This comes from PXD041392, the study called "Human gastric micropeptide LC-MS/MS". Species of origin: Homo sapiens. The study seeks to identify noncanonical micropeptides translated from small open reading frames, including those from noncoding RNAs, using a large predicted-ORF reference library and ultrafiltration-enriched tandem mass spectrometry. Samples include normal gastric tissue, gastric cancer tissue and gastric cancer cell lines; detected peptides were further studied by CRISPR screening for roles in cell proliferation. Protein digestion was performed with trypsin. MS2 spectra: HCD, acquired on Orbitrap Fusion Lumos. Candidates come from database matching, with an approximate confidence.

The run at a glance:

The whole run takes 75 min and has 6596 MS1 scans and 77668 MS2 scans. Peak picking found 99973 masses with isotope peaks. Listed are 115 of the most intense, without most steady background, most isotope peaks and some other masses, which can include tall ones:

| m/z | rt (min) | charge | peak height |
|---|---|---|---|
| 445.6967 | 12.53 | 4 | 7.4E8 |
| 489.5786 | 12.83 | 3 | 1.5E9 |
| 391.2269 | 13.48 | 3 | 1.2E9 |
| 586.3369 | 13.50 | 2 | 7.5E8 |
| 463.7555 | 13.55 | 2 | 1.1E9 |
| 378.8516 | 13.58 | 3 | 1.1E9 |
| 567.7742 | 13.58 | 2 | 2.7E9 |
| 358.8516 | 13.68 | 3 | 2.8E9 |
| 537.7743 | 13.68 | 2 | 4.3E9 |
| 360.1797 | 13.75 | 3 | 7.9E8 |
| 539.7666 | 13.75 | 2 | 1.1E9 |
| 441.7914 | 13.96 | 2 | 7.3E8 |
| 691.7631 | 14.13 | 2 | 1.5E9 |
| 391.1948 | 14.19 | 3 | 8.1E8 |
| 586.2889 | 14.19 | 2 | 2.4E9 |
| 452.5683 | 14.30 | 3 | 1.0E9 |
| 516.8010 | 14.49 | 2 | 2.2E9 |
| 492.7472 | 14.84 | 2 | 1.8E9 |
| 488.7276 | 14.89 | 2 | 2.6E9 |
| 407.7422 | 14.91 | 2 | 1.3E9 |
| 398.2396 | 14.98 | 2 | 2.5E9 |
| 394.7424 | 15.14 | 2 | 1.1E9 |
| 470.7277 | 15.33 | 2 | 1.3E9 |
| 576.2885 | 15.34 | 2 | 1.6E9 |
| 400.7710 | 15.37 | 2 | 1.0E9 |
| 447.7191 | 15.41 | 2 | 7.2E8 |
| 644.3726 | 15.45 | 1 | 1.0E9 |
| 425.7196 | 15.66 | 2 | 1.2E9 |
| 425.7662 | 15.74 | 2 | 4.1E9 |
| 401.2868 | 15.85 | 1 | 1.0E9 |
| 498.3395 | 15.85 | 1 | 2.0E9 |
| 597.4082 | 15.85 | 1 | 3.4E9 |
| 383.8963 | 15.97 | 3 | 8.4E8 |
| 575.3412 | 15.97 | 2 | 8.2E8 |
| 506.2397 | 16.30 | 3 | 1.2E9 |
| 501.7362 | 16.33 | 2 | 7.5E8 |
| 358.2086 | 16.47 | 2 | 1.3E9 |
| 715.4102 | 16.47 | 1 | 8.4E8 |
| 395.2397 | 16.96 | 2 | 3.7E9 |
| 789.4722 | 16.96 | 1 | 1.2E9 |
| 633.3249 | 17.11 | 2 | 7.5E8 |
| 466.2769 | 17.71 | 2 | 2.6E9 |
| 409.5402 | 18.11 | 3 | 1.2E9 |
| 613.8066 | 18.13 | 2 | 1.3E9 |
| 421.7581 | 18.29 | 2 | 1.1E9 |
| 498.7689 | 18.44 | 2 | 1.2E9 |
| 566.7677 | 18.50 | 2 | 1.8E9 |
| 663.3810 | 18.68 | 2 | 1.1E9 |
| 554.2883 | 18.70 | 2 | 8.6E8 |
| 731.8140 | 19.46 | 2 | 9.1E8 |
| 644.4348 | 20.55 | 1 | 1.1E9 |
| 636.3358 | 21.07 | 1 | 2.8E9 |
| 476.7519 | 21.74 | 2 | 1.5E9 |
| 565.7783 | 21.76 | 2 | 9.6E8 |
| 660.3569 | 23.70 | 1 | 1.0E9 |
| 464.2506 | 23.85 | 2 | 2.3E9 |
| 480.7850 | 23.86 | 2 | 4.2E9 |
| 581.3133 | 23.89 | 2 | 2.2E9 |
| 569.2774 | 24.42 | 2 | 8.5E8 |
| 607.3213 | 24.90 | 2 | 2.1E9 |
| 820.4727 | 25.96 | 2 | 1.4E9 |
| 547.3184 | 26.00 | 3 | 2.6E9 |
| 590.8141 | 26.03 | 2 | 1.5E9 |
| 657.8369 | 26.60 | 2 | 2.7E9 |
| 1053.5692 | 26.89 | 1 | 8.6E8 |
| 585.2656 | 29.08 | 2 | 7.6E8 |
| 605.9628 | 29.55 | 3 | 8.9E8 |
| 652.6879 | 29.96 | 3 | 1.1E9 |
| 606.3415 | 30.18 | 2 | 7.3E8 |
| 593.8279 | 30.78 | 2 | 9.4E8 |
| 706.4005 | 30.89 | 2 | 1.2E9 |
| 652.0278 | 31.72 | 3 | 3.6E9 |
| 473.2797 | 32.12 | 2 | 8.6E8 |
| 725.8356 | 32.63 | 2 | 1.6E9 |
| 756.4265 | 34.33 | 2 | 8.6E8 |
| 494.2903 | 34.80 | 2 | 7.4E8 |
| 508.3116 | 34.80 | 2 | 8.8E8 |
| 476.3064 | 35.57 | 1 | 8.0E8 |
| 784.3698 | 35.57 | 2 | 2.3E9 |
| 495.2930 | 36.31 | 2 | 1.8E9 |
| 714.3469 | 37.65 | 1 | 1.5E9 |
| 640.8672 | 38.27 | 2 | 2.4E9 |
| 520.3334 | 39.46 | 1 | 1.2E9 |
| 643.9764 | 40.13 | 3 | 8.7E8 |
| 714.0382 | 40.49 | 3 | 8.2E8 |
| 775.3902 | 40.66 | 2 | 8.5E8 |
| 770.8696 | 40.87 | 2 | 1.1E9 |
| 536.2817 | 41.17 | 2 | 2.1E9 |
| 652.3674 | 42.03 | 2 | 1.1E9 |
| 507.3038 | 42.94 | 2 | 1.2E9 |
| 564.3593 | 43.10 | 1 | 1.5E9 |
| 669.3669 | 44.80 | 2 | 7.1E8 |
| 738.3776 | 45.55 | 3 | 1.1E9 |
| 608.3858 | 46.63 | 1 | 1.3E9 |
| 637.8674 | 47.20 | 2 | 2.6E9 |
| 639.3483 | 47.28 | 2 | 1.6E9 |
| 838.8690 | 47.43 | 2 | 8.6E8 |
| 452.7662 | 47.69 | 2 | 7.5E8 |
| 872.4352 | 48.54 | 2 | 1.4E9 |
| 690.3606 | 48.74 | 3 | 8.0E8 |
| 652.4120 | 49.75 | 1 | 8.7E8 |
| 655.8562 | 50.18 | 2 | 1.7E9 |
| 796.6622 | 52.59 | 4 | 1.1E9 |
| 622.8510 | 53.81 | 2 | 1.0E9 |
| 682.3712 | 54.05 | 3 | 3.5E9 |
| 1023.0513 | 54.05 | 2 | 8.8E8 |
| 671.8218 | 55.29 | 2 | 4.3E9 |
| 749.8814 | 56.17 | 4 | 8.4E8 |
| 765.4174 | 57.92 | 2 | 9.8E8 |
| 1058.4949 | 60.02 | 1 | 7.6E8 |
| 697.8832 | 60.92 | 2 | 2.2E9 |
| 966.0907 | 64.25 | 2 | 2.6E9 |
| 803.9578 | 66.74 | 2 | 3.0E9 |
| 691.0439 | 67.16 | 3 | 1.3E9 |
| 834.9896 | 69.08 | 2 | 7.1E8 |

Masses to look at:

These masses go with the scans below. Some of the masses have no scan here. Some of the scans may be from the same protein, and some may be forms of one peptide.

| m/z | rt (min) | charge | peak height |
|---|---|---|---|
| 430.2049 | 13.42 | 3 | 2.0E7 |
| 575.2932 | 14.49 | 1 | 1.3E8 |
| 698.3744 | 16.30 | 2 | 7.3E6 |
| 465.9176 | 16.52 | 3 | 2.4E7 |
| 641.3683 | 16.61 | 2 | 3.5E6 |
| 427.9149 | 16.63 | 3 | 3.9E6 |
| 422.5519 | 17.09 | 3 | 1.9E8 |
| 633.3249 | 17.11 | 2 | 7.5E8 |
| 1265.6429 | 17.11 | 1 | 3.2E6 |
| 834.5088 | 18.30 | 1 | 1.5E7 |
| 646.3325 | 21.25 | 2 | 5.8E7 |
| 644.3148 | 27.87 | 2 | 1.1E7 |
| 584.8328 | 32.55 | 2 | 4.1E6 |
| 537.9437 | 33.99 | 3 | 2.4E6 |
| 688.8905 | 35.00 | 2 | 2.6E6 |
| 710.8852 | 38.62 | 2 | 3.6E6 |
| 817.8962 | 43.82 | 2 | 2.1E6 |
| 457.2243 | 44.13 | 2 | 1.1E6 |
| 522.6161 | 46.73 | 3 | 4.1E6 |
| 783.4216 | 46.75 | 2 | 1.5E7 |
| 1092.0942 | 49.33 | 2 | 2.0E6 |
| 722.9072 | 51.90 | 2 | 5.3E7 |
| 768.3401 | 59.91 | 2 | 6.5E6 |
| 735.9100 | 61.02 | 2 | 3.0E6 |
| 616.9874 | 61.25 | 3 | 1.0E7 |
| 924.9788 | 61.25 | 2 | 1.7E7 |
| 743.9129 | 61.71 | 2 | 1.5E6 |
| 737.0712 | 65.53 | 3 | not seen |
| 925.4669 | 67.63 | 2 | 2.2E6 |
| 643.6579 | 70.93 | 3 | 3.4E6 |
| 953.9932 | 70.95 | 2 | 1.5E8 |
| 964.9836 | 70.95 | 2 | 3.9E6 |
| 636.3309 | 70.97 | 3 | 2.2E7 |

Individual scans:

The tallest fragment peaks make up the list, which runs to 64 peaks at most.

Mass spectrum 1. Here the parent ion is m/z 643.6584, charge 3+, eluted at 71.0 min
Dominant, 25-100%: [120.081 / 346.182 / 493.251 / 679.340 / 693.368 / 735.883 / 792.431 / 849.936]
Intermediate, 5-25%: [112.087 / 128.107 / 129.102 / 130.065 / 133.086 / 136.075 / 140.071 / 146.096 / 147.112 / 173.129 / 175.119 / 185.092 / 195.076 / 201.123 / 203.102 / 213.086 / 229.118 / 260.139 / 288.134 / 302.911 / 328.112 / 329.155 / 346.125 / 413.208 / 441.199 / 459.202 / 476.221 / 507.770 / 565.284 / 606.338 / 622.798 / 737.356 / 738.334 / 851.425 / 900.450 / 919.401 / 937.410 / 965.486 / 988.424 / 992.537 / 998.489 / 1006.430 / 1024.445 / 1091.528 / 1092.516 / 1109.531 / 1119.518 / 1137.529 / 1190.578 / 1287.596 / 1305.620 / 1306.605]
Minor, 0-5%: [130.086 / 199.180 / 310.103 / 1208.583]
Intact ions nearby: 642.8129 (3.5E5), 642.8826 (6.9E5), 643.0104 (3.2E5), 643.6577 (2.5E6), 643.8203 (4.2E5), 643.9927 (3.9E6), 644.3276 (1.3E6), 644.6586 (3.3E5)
Proposed peptide: ETDLLLDDSLVSIFGNR + a sodium ion in place of a proton (+21.982 Da) (site open)
ID confidence: highly likely
Fragment assignments: 112.087 -> immonium R-NH3, 120.081 -> immonium F, 173.129 -> int(SL-CO), 175.119 -> y1, 201.123 -> int(SL), 203.102 -> a2, 213.086 -> b2-H2O, 229.118 -> int(DL), 328.112 -> b3-H2O, 329.155 -> y3-NH3, 346.125 -> b3, 346.182 -> y3, 441.199 -> b4-H2O, 476.221 -> y4-NH3, 493.251 -> y4, 565.284 -> y10²⁺, 606.338 -> y5, 622.798 -> y11²⁺, 679.340 -> y12²⁺, 693.368 -> y6, 735.883 -> y13²⁺, 792.431 -> y7, 849.936 -> y15²⁺, 919.401 -> b8-H2O, 937.410 -> b8, 1006.430 -> b9-H2O, 1024.445 -> b9, 1109.531 -> a10, 1119.518 -> b10-H2O, 1137.529 -> b10, 1305.620 -> b12-H2O

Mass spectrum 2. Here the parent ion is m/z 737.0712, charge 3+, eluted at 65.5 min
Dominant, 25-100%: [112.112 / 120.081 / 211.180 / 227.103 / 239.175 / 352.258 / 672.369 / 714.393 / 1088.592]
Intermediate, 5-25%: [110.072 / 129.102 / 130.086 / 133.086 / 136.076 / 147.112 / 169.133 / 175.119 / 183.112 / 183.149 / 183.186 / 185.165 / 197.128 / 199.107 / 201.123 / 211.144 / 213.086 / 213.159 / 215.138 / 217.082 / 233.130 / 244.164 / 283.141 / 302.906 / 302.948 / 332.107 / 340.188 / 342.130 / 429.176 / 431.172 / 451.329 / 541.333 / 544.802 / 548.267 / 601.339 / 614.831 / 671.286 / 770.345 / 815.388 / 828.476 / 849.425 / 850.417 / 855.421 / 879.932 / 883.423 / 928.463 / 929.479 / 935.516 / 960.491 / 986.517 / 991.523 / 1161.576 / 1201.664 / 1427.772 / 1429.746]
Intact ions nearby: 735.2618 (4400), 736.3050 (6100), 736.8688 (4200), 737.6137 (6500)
Proposed peptide: [Delta:H(2)C(2)]-VLIVSEDPELPYMRPPLSK
ID confidence: highly likely
Fragment assignments: 129.102 -> y1-H2O, 130.086 -> y1-NH3, 136.076 -> immonium Y, 147.112 -> y1, 183.112 -> int(LS-H2O), 183.149 -> int(LP-CO), 185.165 -> int(IV-CO), 199.107 -> int(PE-CO), 201.123 -> int(LS), 211.144 -> int(LP), 211.180 -> a2, 213.086 -> int(DP), 213.159 -> int(IV), 217.082 -> int(SE), 227.103 -> int(PE), 239.175 -> b2, 332.107 -> int(SED), 340.188 -> int(PEL), 342.130 -> int(EDP), 352.258 -> b3, 451.329 -> b4, 541.333 -> y5, 544.802 -> y9²⁺, 548.267 -> int(PYMR), 601.339 -> y10²⁺, 714.393 -> y12²⁺, 828.476 -> y7, 879.932 -> y15²⁺, 929.479 -> y16²⁺, 991.523 -> y8, 1088.592 -> y9, 1201.664 -> y10, 1427.772 -> y12

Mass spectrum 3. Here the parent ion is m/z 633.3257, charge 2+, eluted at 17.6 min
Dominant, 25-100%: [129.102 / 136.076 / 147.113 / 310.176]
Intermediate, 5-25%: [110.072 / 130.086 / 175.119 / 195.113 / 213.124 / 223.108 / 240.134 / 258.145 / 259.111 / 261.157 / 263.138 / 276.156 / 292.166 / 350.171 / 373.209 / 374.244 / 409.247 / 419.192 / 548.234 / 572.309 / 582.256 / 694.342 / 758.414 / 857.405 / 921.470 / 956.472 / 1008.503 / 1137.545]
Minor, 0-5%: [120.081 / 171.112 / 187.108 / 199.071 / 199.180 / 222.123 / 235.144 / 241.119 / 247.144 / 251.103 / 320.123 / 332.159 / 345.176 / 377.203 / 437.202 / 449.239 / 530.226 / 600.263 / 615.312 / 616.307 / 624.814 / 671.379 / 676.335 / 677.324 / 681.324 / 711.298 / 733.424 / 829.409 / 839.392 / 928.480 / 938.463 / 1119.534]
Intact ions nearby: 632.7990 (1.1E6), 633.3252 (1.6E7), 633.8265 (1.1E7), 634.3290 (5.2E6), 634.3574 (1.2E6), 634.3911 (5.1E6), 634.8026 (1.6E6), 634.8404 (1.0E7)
Proposed peptide: KESYSVYVYK
ID confidence: almost certain
Fragment assignments: 129.102 -> y1-H2O, 130.086 -> y1-NH3, 136.076 -> immonium Y, 147.113 -> y1, 187.108 -> int(SV), 223.108 -> int(SY-CO), 235.144 -> int(VY-CO), 240.134 -> b2-H2O, 241.119 -> b2-NH3, 251.103 -> int(SY), 258.145 -> b2, 263.138 -> int(VY), 292.166 -> y2-H2O, 310.176 -> y2, 332.159 -> int(YSV-H2O), 345.176 -> b3, 350.171 -> int(YSV), 409.247 -> y3, 437.202 -> int(SYSV), 449.239 -> int(SVYV), 572.309 -> y4, 624.814 -> parent-NH3²⁺, 671.379 -> y5, 676.335 -> b6-H2O, 694.342 -> b6, 758.414 -> y6, 829.409 -> a7, 839.392 -> b7-H2O, 857.405 -> b7, 921.470 -> y7, 928.480 -> a8, 938.463 -> b8-H2O, 956.472 -> b8, 1008.503 -> y8, 1119.534 -> b9, 1137.545 -> y9

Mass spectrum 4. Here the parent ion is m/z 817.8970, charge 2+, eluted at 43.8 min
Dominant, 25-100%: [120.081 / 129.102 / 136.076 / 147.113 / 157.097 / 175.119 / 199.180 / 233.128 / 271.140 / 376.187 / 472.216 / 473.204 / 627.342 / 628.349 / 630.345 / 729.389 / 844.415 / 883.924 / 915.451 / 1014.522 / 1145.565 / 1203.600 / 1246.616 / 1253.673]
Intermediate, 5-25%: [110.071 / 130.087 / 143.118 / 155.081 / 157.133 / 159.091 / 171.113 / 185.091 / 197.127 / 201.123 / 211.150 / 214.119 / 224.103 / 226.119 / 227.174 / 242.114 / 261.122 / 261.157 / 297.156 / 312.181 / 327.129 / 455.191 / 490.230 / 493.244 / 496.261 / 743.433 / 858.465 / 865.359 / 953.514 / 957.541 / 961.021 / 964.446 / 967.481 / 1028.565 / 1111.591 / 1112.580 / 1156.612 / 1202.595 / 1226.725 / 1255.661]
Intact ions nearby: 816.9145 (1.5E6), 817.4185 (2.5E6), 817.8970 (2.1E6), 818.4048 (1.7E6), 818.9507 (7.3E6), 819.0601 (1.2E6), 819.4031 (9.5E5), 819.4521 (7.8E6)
Proposed peptide: [Delta:H(2)C(2)]-QSFTMVADTPENLR
ID confidence: highly likely
Fragment assignments: 120.081 -> immonium F, 155.081 -> b1, 175.119 -> y1, 214.119 -> a2, 224.103 -> b2-H2O, 242.114 -> b2, 472.216 -> b4-H2O, 473.204 -> b4-NH3, 490.230 -> b4, 729.389 -> y6, 844.415 -> y7, 915.451 -> y8, 1014.522 -> y9, 1145.565 -> y10, 1246.616 -> y11

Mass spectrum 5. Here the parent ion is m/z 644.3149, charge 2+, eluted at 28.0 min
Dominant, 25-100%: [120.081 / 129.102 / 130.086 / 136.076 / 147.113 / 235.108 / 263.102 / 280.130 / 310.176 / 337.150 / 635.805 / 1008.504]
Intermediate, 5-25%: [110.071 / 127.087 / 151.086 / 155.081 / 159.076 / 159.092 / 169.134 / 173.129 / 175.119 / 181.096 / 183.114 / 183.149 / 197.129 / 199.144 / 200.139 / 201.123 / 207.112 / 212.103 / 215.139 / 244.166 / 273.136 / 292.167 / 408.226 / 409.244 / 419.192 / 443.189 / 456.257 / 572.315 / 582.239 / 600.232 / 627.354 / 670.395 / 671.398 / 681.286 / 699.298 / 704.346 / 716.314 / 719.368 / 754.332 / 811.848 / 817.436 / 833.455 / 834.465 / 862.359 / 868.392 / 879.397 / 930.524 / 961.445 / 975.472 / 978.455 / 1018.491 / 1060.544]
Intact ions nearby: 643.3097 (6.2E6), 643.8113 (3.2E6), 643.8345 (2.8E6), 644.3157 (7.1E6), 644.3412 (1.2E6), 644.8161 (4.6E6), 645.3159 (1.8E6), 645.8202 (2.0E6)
Against scan 3, the neutral mass is about 21.98 Da heavier. Shared peaks include scan 3's y1, y2, y3 and y8. Shifted by that mass: that scan's b2 to 280.130, b8 to 978.455.
Proposed peptide: KESYSVYVYK plus a sodium ion in place of a proton (+21.982 Da), site not determined
ID confidence: highly likely
Fragment assignments: 129.102 -> y1-H2O, 130.086 -> y1-NH3, 136.076 -> immonium Y, 147.113 -> y1, 263.102 -> b2-NH3, 280.130 -> b2, 292.167 -> y2-H2O, 310.176 -> y2, 409.244 -> y3, 600.232 -> b5-NH3, 635.805 -> parent-NH3²⁺, 699.298 -> b6-NH3, 862.359 -> b7-NH3, 978.455 -> b8, 1008.504 -> y8

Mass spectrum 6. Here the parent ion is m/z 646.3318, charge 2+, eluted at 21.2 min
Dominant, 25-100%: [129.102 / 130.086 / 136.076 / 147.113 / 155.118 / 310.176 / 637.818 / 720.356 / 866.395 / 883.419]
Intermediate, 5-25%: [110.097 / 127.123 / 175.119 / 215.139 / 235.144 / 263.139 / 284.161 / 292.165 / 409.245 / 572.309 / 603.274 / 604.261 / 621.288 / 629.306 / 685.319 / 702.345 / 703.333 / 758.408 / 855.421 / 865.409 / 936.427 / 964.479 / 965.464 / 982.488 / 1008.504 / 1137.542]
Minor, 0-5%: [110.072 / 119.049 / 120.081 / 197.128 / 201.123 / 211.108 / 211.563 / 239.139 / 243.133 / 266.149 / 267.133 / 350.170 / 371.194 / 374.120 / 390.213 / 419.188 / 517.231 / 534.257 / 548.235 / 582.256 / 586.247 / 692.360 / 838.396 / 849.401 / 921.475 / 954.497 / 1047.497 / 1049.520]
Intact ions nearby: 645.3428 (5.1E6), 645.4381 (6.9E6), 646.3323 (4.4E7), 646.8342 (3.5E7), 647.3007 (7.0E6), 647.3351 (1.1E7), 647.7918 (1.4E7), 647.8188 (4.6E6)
Relative to scan 3, this peptide measures about 26.01 Da heavier. The peaks in common include that scan's y1, y2, y3, y4, y6, y7, y8 and y9. Shifted by that mass: scan 3's b2 to 284.161, b3 to 371.194, b6 to 720.356, b7 to 883.419, b8 to 982.488.
Proposed peptide: [Delta:H(2)C(2)]-KESYSVYVYK
ID confidence: highly likely
Fragment assignments: 127.123 -> a1, 129.102 -> y1-H2O, 130.086 -> y1-NH3, 136.076 -> immonium Y, 147.113 -> y1, 155.118 -> b1, 235.144 -> int(VY-CO), 263.139 -> int(VY), 266.149 -> b2-H2O, 267.133 -> b2-NH3, 284.161 -> b2, 292.165 -> y2-H2O, 310.176 -> y2, 350.170 -> int(YSV), 371.194 -> b3, 409.245 -> y3, 517.231 -> b4-NH3, 534.257 -> b4, 572.309 -> y4, 603.274 -> b5-H2O, 604.261 -> b5-NH3, 621.288 -> b5, 637.818 -> parent-NH3²⁺, 692.360 -> a6, 702.345 -> b6-H2O, 703.333 -> b6-NH3, 720.356 -> b6, 758.408 -> y6, 855.421 -> a7, 865.409 -> b7-H2O, 866.395 -> b7-NH3, 883.419 -> b7, 921.475 -> y7, 954.497 -> a8, 964.479 -> b8-H2O, 965.464 -> b8-NH3, 982.488 -> b8, 1008.504 -> y8, 1137.542 -> y9

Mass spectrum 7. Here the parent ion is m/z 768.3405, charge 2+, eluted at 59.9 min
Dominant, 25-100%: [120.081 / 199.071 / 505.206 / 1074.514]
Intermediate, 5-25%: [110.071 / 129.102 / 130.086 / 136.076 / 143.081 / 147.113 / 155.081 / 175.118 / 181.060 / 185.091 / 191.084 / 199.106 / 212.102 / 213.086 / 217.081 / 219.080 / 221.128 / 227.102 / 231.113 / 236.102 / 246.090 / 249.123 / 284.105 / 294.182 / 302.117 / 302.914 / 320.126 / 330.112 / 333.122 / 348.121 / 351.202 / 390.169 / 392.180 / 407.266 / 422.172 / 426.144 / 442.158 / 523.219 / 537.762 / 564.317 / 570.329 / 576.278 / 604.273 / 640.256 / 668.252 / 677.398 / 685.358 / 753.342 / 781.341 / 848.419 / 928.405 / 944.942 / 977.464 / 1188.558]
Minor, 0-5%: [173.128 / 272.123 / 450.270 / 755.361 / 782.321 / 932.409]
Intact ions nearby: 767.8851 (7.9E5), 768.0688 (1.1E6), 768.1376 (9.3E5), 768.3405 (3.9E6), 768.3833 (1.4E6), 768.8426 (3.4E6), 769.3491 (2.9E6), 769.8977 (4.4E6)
Proposed peptide: [Acetyl]-SSMNPEYDYLFK
ID confidence: almost certain
Fragment assignments: 120.081 -> immonium F, 129.102 -> y1-H2O, 130.086 -> y1-NH3, 136.076 -> immonium Y, 147.113 -> y1, 191.084 -> int(SM-CO), 199.071 -> b2-H2O, 199.106 -> int(PE-CO), 212.102 -> int(NP), 217.081 -> b2, 219.080 -> int(SM), 227.102 -> int(PE), 246.090 -> int(MN), 294.182 -> y2, 320.126 -> a3, 330.112 -> b3-H2O, 333.122 -> int(SMN), 348.121 -> b3, 390.169 -> int(PEY), 392.180 -> int(DYL), 407.266 -> y3, 442.158 -> int(YDY), 537.762 -> y8²⁺, 570.329 -> y4, 668.252 -> int(PEYDY), 685.358 -> y5, 781.341 -> int(PEYDYL), 848.419 -> y6, 977.464 -> y7, 1074.514 -> y8, 1188.558 -> y9

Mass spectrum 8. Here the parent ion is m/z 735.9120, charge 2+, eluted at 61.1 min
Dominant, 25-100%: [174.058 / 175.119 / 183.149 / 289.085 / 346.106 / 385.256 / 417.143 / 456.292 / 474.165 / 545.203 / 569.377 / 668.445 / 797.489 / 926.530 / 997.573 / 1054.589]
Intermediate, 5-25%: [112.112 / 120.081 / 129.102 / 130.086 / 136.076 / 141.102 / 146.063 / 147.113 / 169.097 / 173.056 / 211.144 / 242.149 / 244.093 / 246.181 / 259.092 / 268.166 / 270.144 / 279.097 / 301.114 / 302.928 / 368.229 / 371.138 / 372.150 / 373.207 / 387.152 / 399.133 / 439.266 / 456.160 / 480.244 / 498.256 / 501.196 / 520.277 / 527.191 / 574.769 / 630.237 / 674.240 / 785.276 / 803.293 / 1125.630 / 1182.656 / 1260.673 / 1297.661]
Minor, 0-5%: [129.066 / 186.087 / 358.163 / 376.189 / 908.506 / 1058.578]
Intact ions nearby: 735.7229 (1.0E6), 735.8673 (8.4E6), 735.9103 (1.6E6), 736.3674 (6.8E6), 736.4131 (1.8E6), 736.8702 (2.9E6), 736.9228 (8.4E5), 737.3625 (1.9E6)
Proposed peptide: [Delta:H(2)C(2)]-ALGTEVIQLFPEK
ID confidence: less likely
Fragment assignments: 120.081 -> immonium F, 129.102 -> y1-H2O, 130.086 -> y1-NH3, 147.113 -> y1, 183.149 -> a2, 211.144 -> b2, 268.166 -> b3, 373.207 -> y3, 480.244 -> b5-H2O, 498.256 -> b5, 520.277 -> y4, 1260.673 -> y11

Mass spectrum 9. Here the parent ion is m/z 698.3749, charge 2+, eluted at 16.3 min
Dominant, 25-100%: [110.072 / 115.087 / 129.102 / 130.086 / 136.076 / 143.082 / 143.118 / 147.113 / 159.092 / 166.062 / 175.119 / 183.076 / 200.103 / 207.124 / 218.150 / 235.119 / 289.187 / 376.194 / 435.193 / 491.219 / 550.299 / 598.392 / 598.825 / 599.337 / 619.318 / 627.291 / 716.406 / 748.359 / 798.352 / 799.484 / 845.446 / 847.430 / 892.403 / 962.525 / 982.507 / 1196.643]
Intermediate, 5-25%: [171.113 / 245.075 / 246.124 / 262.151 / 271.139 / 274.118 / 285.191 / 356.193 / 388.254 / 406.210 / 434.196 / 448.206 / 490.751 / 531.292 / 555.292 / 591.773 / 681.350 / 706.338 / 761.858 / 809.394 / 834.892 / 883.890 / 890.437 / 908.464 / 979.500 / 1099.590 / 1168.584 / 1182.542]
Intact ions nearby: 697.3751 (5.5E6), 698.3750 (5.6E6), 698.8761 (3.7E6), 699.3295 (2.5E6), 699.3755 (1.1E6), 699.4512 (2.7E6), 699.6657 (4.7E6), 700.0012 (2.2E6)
Proposed peptide: AQPHYSNPLVAAK
ID confidence: almost certain
Fragment assignments: 110.072 -> immonium H, 129.102 -> y1-H2O, 130.086 -> y1-NH3, 136.076 -> immonium Y, 147.113 -> y1, 183.076 -> b2-NH3, 200.103 -> b2, 218.150 -> y2, 289.187 -> y3, 388.254 -> y4, 448.206 -> b8²⁺, 550.299 -> y10²⁺, 598.392 -> y6, 598.825 -> y11²⁺, 798.352 -> b7, 962.525 -> y9, 1099.590 -> y10, 1196.643 -> y11
Probably mixed in: AAGIDEQENWHEGKENIR (3+, m/z 699.33): 143.082 -> b2, 175.119 -> y1, 531.292 -> y4, 716.406 -> y6, 845.446 -> y7, 982.507 -> y8, 1168.584 -> y9

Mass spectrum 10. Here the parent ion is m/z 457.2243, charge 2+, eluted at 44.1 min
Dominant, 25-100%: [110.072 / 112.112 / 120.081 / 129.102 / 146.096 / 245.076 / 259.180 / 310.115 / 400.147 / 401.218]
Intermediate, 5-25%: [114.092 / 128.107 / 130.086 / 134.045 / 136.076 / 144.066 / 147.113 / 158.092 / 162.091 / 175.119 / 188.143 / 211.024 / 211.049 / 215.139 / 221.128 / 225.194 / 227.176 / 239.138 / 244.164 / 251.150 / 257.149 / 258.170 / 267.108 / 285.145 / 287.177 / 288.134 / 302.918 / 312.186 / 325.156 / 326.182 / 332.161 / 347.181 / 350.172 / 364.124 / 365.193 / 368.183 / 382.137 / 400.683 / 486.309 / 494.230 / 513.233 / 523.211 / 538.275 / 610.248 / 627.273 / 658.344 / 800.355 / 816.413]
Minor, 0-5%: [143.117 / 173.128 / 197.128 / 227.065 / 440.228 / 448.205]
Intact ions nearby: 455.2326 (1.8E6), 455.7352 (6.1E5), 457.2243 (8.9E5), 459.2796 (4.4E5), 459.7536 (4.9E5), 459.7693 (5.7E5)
Proposed peptide: not identified

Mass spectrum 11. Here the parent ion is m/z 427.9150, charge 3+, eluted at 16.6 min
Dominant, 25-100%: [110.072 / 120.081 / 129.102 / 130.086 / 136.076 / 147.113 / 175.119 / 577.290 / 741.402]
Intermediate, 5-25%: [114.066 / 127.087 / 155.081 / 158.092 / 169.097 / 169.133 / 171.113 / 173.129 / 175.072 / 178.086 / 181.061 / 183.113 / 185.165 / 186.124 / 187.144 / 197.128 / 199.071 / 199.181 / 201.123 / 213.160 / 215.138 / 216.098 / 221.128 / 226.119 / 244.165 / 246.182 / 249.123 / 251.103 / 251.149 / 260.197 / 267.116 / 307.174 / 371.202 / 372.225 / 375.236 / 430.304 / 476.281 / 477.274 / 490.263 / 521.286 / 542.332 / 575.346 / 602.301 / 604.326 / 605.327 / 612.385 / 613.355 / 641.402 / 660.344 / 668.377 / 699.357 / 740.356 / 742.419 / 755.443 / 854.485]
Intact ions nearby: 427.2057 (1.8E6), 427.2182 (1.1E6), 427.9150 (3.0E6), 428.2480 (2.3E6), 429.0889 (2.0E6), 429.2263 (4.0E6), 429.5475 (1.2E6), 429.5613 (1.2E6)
Proposed peptide: SQVILGAHSITR
ID confidence: almost certain
Fragment assignments: 110.072 -> immonium H, 158.092 -> y1-NH3, 175.119 -> y1, 186.124 -> y3-H2O²⁺, 199.071 -> b2-NH3, 216.098 -> b2, 307.174 -> y5²⁺, 371.202 -> y7²⁺, 372.225 -> y3-NH3, 476.281 -> y4, 741.402 -> y7, 854.485 -> y8

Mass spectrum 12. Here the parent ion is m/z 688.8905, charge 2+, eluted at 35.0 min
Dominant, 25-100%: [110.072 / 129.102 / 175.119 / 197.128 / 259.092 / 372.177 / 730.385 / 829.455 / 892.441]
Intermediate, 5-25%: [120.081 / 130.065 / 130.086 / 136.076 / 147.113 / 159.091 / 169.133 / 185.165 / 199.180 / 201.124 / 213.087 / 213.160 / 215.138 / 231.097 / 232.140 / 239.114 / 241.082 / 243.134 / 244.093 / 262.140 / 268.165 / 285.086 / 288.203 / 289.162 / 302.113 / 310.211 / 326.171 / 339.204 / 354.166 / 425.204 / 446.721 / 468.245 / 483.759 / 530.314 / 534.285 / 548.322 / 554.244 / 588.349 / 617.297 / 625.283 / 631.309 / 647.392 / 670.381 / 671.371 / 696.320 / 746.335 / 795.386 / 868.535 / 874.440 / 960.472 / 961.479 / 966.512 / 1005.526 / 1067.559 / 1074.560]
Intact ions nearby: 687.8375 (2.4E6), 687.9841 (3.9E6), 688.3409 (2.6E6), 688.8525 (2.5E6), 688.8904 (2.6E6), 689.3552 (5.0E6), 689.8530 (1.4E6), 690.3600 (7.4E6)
Proposed peptide: [Delta:H(2)C(2)]-LGITHVLNAAEGR
ID confidence: highly likely
Fragment assignments: 110.072 -> immonium H, 169.133 -> a2, 175.119 -> y1, 197.128 -> b2, 232.140 -> y2, 310.211 -> b3, 483.759 -> y9²⁺, 530.314 -> b5-H2O, 534.285 -> y10²⁺, 548.322 -> b5, 617.297 -> y6, 647.392 -> b6, 730.385 -> y7, 829.455 -> y8, 966.512 -> y9, 1067.559 -> y10

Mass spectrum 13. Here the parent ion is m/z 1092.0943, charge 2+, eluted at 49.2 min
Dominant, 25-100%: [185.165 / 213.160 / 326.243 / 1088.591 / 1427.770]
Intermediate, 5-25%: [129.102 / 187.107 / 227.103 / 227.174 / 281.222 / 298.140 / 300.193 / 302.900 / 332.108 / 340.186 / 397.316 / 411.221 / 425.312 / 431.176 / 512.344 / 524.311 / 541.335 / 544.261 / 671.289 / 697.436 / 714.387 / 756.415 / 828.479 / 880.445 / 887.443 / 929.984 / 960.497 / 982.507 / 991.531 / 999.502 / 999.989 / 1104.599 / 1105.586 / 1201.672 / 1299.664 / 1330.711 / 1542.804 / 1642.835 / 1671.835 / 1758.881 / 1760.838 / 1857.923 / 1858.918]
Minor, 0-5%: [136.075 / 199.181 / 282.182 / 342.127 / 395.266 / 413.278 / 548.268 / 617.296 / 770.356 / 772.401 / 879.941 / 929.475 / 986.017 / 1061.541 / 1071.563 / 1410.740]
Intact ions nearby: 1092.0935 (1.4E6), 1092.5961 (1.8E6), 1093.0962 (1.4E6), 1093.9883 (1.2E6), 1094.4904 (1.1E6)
Against scan 2, the neutral mass is about 26.02 Da lighter. Recurring here: that scan's y7, y8, y9, y10, y12, y12²⁺, y15²⁺ and y16²⁺. Shifted by that mass: that scan's b2 to 213.160, b3 to 326.243, b4 to 425.312.
Proposed peptide: VLIVSEDPELPYMRPPLSK
ID confidence: almost certain
Fragment assignments: 129.102 -> y1-H2O, 136.075 -> immonium Y, 185.165 -> a2, 187.107 -> int(VS), 199.181 -> int(LI-CO), 213.160 -> b2, 227.103 -> int(PE), 227.174 -> int(LI), 282.182 -> int(IVS-H2O), 300.193 -> int(IVS), 326.243 -> b3, 332.108 -> int(SED), 340.186 -> int(PEL), 342.127 -> int(EDP), 397.316 -> a4, 413.278 -> int(LIVS), 425.312 -> b4, 431.176 -> int(VSED), 512.344 -> b5, 524.311 -> y5-NH3, 541.335 -> y5, 548.268 -> int(PYMR), 697.436 -> y6, 714.387 -> y12²⁺, 756.415 -> b7, 828.479 -> y7, 879.941 -> y15²⁺, 880.445 -> y15²⁺ 13C, 929.475 -> y16²⁺, 929.984 -> y16²⁺ 13C, 982.507 -> b9, 986.017 -> y17²⁺, 991.531 -> y8, 1071.563 -> y9-NH3, 1088.591 -> y9, 1201.672 -> y10, 1330.711 -> y11, 1410.740 -> y12-NH3, 1427.770 -> y12, 1542.804 -> y13, 1642.835 -> b14, 1671.835 -> y14, 1758.881 -> y15, 1857.923 -> y16, 1858.918 -> y16 13C

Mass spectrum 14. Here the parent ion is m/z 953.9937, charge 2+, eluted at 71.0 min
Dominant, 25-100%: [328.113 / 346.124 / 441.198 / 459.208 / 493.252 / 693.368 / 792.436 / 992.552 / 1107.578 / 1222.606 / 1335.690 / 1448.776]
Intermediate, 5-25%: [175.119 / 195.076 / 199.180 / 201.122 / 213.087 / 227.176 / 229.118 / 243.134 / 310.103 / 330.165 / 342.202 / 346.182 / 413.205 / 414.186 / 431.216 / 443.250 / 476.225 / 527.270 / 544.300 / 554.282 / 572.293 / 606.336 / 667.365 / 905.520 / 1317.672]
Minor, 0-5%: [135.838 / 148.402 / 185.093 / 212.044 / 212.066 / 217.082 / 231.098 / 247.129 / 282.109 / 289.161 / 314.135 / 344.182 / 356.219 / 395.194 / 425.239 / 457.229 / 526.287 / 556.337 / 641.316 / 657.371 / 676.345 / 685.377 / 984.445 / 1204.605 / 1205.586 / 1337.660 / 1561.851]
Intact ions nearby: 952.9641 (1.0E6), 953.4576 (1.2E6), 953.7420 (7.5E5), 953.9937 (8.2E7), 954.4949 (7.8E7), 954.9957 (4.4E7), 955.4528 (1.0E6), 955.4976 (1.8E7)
Relative to scan 1, this peptide measures about 21.98 Da lighter. The peaks in common include that scan's b3, y1, y3, y4, y5, y6 and y7.
Proposed peptide: ETDLLLDDSLVSIFGNR
ID confidence: almost certain
Fragment assignments: 175.119 -> y1, 199.180 -> int(LL-CO), 201.122 -> int(SL), 213.087 -> b2-H2O, 217.082 -> int(TD), 227.176 -> int(LL), 229.118 -> int(DL), 231.098 -> b2, 289.161 -> y2, 328.113 -> b3-H2O, 330.165 -> int(TDL), 342.202 -> int(DLL), 346.124 -> b3, 346.182 -> y3, 431.216 -> a4, 441.198 -> b4-H2O, 443.250 -> int(TDLL), 457.229 -> int(LLDD), 459.208 -> b4, 476.225 -> y4-NH3, 493.252 -> y4, 544.300 -> a5, 554.282 -> b5-H2O, 572.293 -> b5, 606.336 -> y5, 667.365 -> b6-H2O, 676.345 -> y6-NH3, 685.377 -> b6, 693.368 -> y6, 792.436 -> y7, 905.520 -> y8, 984.445 -> b9-H2O, 992.552 -> y9, 1107.578 -> y10, 1204.605 -> y11-H2O, 1205.586 -> y11-NH3, 1222.606 -> y11, 1317.672 -> y12-H2O, 1335.690 -> y12, 1448.776 -> y13, 1561.851 -> y14

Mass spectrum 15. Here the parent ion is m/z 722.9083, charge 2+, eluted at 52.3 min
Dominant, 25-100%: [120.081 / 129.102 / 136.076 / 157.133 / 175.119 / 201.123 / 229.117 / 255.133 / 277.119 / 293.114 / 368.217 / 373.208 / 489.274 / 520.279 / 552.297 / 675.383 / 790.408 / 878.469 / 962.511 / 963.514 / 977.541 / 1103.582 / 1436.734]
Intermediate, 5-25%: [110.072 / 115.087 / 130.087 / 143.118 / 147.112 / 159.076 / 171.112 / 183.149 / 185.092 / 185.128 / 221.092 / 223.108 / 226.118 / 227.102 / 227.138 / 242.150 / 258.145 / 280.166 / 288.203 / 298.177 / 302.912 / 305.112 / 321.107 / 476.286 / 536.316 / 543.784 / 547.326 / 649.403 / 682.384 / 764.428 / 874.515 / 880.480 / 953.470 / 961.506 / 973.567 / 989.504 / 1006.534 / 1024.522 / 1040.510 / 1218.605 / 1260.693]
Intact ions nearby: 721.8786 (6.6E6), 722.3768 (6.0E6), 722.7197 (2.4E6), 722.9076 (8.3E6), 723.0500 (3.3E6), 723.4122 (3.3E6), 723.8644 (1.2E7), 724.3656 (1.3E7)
Proposed peptide: ALGTEVIQLFPEK
ID confidence: almost certain
Fragment assignments: 120.081 -> immonium F, 129.102 -> y1-H2O, 130.087 -> y1-NH3, 147.112 -> y1, 157.133 -> a2, 185.128 -> b2, 242.150 -> b3, 258.145 -> y2-H2O, 373.208 -> y3, 520.279 -> y4, 874.515 -> y7, 973.567 -> y8, 1260.693 -> y11

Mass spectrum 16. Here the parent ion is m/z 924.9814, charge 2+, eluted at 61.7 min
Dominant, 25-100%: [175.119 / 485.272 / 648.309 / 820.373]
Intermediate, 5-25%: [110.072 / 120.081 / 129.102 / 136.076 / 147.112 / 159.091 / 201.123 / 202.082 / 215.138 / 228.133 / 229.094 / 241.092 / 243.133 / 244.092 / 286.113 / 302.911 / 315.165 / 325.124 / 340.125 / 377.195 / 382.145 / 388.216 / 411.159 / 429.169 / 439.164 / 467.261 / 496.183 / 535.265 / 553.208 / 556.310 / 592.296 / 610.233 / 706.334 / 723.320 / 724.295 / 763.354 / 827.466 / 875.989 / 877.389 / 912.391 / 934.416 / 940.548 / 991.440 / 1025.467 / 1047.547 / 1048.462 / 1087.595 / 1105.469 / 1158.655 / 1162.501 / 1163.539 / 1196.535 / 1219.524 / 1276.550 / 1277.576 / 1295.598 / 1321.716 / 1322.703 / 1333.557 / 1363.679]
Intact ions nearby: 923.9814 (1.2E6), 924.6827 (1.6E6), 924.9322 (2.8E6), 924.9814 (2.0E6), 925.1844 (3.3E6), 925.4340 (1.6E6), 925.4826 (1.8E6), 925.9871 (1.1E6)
Proposed peptide: ENNAVYAFLGLTAPPGSK
ID confidence: almost certain
Fragment assignments: 120.081 -> immonium F, 129.102 -> y1-H2O, 136.076 -> immonium Y, 147.112 -> y1, 244.092 -> b2, 340.125 -> b3-H2O, 388.216 -> y4, 411.159 -> b4-H2O, 429.169 -> b4, 467.261 -> y5-H2O, 485.272 -> y5, 556.310 -> y6, 827.466 -> y9, 940.548 -> y10, 1158.655 -> y12, 1321.716 -> y13

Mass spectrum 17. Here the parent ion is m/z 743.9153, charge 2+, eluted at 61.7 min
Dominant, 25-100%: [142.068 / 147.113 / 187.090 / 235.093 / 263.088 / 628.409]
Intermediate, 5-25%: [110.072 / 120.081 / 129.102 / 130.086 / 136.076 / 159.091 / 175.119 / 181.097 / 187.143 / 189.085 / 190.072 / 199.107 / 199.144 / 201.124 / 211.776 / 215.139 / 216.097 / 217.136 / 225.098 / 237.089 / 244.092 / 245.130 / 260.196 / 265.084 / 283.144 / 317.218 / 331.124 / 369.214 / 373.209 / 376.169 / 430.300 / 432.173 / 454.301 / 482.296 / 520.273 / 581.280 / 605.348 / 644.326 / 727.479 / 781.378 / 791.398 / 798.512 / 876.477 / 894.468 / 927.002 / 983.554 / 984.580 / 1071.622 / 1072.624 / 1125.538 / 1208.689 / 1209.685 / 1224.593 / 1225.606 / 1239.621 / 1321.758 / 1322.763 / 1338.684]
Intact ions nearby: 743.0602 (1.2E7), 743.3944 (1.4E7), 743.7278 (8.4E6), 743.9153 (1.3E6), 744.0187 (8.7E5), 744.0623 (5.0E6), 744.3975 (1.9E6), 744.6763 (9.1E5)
Proposed peptide: [Acetyl]-ALGTEVIQLFPEK
ID confidence: less likely
Alternative assignments: LSRLATNTSAPDLK, less likely
The fragments do not clearly separate these candidates.
Fragment assignments, taking the likeliest candidate: 120.081 -> immonium F, 129.102 -> y1-H2O, 130.086 -> y1-NH3, 147.113 -> y1, 199.144 -> a2, 373.209 -> y3, 520.273 -> y4

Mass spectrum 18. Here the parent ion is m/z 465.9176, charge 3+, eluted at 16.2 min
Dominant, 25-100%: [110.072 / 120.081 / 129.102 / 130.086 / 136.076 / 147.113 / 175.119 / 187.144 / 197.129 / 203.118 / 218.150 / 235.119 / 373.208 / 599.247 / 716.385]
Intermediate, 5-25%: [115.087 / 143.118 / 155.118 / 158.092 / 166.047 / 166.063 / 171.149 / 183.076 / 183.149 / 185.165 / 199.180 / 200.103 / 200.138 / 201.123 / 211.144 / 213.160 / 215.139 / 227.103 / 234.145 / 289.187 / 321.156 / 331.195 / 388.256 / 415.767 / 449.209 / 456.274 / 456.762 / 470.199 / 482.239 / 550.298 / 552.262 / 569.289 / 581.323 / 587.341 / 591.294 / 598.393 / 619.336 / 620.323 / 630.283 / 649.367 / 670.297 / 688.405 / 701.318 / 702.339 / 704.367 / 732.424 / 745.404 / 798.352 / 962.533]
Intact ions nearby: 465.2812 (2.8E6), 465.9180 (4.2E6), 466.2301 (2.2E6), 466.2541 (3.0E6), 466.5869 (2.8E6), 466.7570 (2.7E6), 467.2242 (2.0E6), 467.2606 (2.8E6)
The same neutral mass as scan 9, at another charge and at about the same time. The peaks in common include that scan's b7, y1, y2, y3, y4, y6, y9 and y10²⁺.
Proposed peptide: AQPHYSNPLVAAK
ID confidence: almost certain
Fragment assignments: 110.072 -> immonium H, 129.102 -> y1-H2O, 130.086 -> y1-NH3, 136.076 -> immonium Y, 147.113 -> y1, 183.076 -> b2-NH3, 200.103 -> b2, 200.138 -> y2-H2O, 201.123 -> y2-NH3, 218.150 -> y2, 289.187 -> y3, 388.256 -> y4, 550.298 -> y10²⁺, 598.393 -> y6, 798.352 -> b7, 962.533 -> y9

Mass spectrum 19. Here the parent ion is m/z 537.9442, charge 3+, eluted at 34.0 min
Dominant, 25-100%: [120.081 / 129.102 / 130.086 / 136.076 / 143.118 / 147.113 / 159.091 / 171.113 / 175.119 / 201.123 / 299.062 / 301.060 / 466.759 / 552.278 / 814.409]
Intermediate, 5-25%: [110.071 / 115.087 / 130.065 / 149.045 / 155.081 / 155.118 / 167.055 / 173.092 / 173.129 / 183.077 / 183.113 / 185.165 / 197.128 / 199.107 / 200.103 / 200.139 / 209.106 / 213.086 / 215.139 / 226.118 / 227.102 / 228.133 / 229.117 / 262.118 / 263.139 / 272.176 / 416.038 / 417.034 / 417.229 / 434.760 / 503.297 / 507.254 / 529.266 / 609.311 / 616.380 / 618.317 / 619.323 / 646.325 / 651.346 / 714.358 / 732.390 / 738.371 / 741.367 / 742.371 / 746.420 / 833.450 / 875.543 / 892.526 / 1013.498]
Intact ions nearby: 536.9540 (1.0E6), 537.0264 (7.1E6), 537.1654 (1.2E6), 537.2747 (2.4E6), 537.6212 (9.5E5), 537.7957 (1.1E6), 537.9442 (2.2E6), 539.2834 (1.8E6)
Proposed peptide: LGGGQYGEVYVGVWK
ID confidence: about even
Fragment assignments: 129.102 -> y1-H2O, 130.086 -> y1-NH3, 136.076 -> immonium Y, 143.118 -> a2, 147.113 -> y1, 159.091 -> immonium W, 171.113 -> b2, 200.139 -> a3, 228.133 -> b3, 417.229 -> y7-NH3²⁺, 741.367 -> y14-NH3²⁺, 833.450 -> y7-NH3

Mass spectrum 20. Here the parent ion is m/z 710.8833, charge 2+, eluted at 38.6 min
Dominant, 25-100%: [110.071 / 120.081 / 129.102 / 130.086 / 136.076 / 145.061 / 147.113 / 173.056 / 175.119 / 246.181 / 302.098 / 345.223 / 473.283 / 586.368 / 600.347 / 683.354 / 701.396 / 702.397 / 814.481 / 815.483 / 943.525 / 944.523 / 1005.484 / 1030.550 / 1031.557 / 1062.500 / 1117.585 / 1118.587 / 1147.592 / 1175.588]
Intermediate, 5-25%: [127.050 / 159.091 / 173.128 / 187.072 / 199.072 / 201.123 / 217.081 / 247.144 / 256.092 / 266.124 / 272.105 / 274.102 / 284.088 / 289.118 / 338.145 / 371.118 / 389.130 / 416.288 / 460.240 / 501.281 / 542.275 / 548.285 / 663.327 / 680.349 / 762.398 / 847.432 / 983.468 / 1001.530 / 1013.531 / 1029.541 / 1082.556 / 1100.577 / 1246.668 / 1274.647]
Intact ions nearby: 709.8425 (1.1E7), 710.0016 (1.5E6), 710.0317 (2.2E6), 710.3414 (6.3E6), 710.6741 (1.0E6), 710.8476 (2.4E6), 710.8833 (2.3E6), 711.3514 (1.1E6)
Proposed peptide: none found

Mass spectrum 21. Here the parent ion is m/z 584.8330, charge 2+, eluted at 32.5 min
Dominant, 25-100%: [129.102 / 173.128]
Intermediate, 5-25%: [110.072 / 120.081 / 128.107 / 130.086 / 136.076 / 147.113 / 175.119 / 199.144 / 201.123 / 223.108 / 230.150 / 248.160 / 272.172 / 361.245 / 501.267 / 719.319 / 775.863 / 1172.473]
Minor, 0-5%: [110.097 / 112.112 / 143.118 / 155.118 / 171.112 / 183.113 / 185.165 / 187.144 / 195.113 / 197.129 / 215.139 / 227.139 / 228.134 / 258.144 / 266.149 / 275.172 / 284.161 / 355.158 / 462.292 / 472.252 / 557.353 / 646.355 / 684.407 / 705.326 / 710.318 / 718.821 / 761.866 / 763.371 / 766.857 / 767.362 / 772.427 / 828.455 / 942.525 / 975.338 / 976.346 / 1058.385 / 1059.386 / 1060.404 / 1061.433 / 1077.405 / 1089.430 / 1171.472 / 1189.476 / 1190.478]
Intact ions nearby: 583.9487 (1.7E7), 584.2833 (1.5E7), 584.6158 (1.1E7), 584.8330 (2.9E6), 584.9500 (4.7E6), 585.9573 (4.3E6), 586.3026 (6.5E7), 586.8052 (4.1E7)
Proposed peptide: [Delta:H(2)C(2)]-ISGLGLTPEQK
ID confidence: highly likely
Fragment assignments: 112.112 -> a1, 129.102 -> y1-H2O, 130.086 -> y1-NH3, 147.113 -> y1, 199.144 -> a2, 227.139 -> b2, 258.144 -> y2-NH3, 266.149 -> b3-H2O, 275.172 -> y2, 284.161 -> b3, 501.267 -> y4, 772.427 -> y7, 942.525 -> y9

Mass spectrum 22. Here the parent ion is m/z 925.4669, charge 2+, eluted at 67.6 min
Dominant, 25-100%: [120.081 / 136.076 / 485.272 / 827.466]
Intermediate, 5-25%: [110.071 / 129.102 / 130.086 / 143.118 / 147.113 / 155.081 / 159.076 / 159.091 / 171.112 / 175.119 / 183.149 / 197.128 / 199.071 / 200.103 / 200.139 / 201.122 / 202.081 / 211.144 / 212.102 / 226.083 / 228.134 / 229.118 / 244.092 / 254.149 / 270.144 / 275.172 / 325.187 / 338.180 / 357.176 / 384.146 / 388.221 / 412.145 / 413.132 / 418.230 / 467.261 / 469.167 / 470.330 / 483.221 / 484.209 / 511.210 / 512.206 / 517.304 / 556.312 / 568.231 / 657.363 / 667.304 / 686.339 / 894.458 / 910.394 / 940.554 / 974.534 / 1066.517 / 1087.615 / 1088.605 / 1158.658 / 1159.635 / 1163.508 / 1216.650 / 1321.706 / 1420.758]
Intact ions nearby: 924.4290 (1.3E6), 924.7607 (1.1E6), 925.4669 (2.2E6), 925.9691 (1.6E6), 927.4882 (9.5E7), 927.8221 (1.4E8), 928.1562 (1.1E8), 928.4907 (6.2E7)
Against scan 16, the neutral mass is about 0.97 Da heavier. Recurring here: scan 16's y1, y4, y5, y6, y9, y10, y12 and y13.
Proposed peptide: ENN[Deamidated]AVYAFLGLTAPPGSK
ID confidence: highly likely
Fragment assignments: 120.081 -> immonium F, 129.102 -> y1-H2O, 130.086 -> y1-NH3, 136.076 -> immonium Y, 143.118 -> int(AV-CO), 147.113 -> y1, 155.081 -> int(PG), 171.112 -> int(AV), 226.083 -> b2-H2O, 244.092 -> b2, 270.144 -> int(TAP), 388.221 -> y4, 412.145 -> b4-H2O, 413.132 -> b4-NH3, 467.261 -> y5-H2O, 485.272 -> y5, 511.210 -> b5-H2O, 512.206 -> b5-NH3, 556.312 -> y6, 657.363 -> y7, 827.466 -> y9, 910.394 -> b8, 940.554 -> y10, 1087.615 -> y11, 1158.658 -> y12, 1321.706 -> y13, 1420.758 -> y14

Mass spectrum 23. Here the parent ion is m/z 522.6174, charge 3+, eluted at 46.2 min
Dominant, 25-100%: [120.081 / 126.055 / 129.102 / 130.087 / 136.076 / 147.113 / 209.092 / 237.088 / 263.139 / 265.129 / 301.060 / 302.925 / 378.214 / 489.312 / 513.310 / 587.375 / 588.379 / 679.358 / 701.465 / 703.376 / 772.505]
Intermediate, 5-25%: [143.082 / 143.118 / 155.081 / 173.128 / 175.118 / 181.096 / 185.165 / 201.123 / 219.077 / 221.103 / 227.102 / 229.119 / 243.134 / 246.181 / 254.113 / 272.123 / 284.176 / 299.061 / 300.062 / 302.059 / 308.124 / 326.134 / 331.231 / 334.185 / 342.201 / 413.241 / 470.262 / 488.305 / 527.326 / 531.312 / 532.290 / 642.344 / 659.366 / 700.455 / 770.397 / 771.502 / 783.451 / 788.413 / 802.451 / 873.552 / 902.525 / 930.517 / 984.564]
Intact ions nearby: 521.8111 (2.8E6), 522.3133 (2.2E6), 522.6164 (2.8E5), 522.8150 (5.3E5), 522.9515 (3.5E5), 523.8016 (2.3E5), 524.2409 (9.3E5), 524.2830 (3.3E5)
Proposed peptide: [Delta:H(2)C(2)]-THLPGFVEQAEALK
ID confidence: highly likely
Fragment assignments: 120.081 -> immonium F, 129.102 -> y1-H2O, 130.087 -> y1-NH3, 147.113 -> y1, 254.113 -> int(AEA-H2O), 265.129 -> b2, 272.123 -> int(AEA), 331.231 -> y3, 378.214 -> b3, 513.310 -> y5-H2O, 531.312 -> y5, 532.290 -> b5, 642.344 -> y6-NH3, 659.366 -> y6, 679.358 -> b6, 770.397 -> y7-H2O, 788.413 -> y7

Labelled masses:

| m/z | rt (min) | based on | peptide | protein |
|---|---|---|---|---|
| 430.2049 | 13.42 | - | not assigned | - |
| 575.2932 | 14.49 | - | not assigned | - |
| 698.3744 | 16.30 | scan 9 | AQPHYSNPLVAAK | ATP4B |
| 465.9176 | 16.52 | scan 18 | AQPHYSNPLVAAK | ATP4B |
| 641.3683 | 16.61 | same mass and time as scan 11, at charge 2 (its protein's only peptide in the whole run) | SQVILGAHSITR | GZMA (rests on one peptide) |
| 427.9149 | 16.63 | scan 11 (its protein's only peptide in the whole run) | SQVILGAHSITR | GZMA (rests on one peptide) |
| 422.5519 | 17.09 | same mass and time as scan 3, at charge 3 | KESYSVYVYK | H2BC5 (or a close relative) |
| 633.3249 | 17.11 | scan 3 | KESYSVYVYK | H2BC5 (or a close relative) |
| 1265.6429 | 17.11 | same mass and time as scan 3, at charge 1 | KESYSVYVYK | H2BC5 (or a close relative) |
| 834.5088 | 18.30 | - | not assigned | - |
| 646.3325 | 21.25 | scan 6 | [Delta:H(2)C(2)]-KESYSVYVYK | H2BC5 (or a close relative) |
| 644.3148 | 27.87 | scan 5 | KESYSVYVYK plus a sodium ion in place of a proton (+21.982 Da), site not determined | H2BC5 (or a close relative) |
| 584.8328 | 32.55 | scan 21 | [Delta:H(2)C(2)]-ISGLGLTPEQK | AIFM1 |
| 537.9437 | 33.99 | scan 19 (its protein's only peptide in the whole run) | LGGGQYGEVYVGVWK (uncertain) | ABL2, if the peptide is right (rests on one peptide) |
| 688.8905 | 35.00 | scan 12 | [Delta:H(2)C(2)]-LGITHVLNAAEGR | DUSP3 |
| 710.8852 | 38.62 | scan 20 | not assigned | - |
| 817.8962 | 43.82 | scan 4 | [Delta:H(2)C(2)]-QSFTMVADTPENLR | LASP1 |
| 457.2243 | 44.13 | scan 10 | not assigned | - |
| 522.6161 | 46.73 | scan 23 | [Delta:H(2)C(2)]-THLPGFVEQAEALK | PRDX5 |
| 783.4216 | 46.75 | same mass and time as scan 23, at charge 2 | [Delta:H(2)C(2)]-THLPGFVEQAEALK | PRDX5 |
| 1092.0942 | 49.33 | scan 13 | VLIVSEDPELPYMRPPLSK | AIFM1 |
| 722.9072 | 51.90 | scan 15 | ALGTEVIQLFPEK | AIFM1 |
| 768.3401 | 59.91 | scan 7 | [Acetyl]-SSMNPEYDYLFK | RAB1A |
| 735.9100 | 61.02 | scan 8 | [Delta:H(2)C(2)]-ALGTEVIQLFPEK (only a guess) | AIFM1, if the peptide is right |
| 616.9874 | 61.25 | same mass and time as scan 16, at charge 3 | ENNAVYAFLGLTAPPGSK | SH3BGRL |
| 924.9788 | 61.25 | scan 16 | ENNAVYAFLGLTAPPGSK | SH3BGRL |
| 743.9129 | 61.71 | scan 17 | [Acetyl]-ALGTEVIQLFPEK (only a guess) | AIFM1, if the peptide is right |
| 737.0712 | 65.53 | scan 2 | [Delta:H(2)C(2)]-VLIVSEDPELPYMRPPLSK | AIFM1 |
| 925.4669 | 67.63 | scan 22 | ENN[Deamidated]AVYAFLGLTAPPGSK | SH3BGRL |
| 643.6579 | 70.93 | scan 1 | ETDLLLDDSLVSIFGNR and a sodium ion in place of a proton (+21.982 Da), position not fixed by the fragments | PRDX5 |
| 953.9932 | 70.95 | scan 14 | ETDLLLDDSLVSIFGNR | PRDX5 |
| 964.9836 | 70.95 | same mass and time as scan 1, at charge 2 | ETDLLLDDSLVSIFGNR + a sodium ion in place of a proton (+21.982 Da) (site open) | PRDX5 |
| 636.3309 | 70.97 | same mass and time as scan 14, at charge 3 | ETDLLLDDSLVSIFGNR | PRDX5 |

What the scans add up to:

- Scans 1, 14 and 23: 2 peptides of Peroxiredoxin-5, mitochondrial (PRDX5, P30044). These scans cover residues 103-116 and 160-176 of its 214 residues.
- Scans 2, 13, 15 and 21: 3 peptides of Apoptosis-inducing factor 1, mitochondrial (AIFM1, O95831). These scans cover residues 99-109, 159-177 and 325-337 of its 613 residues. Scans 8 and 17 may belong here too.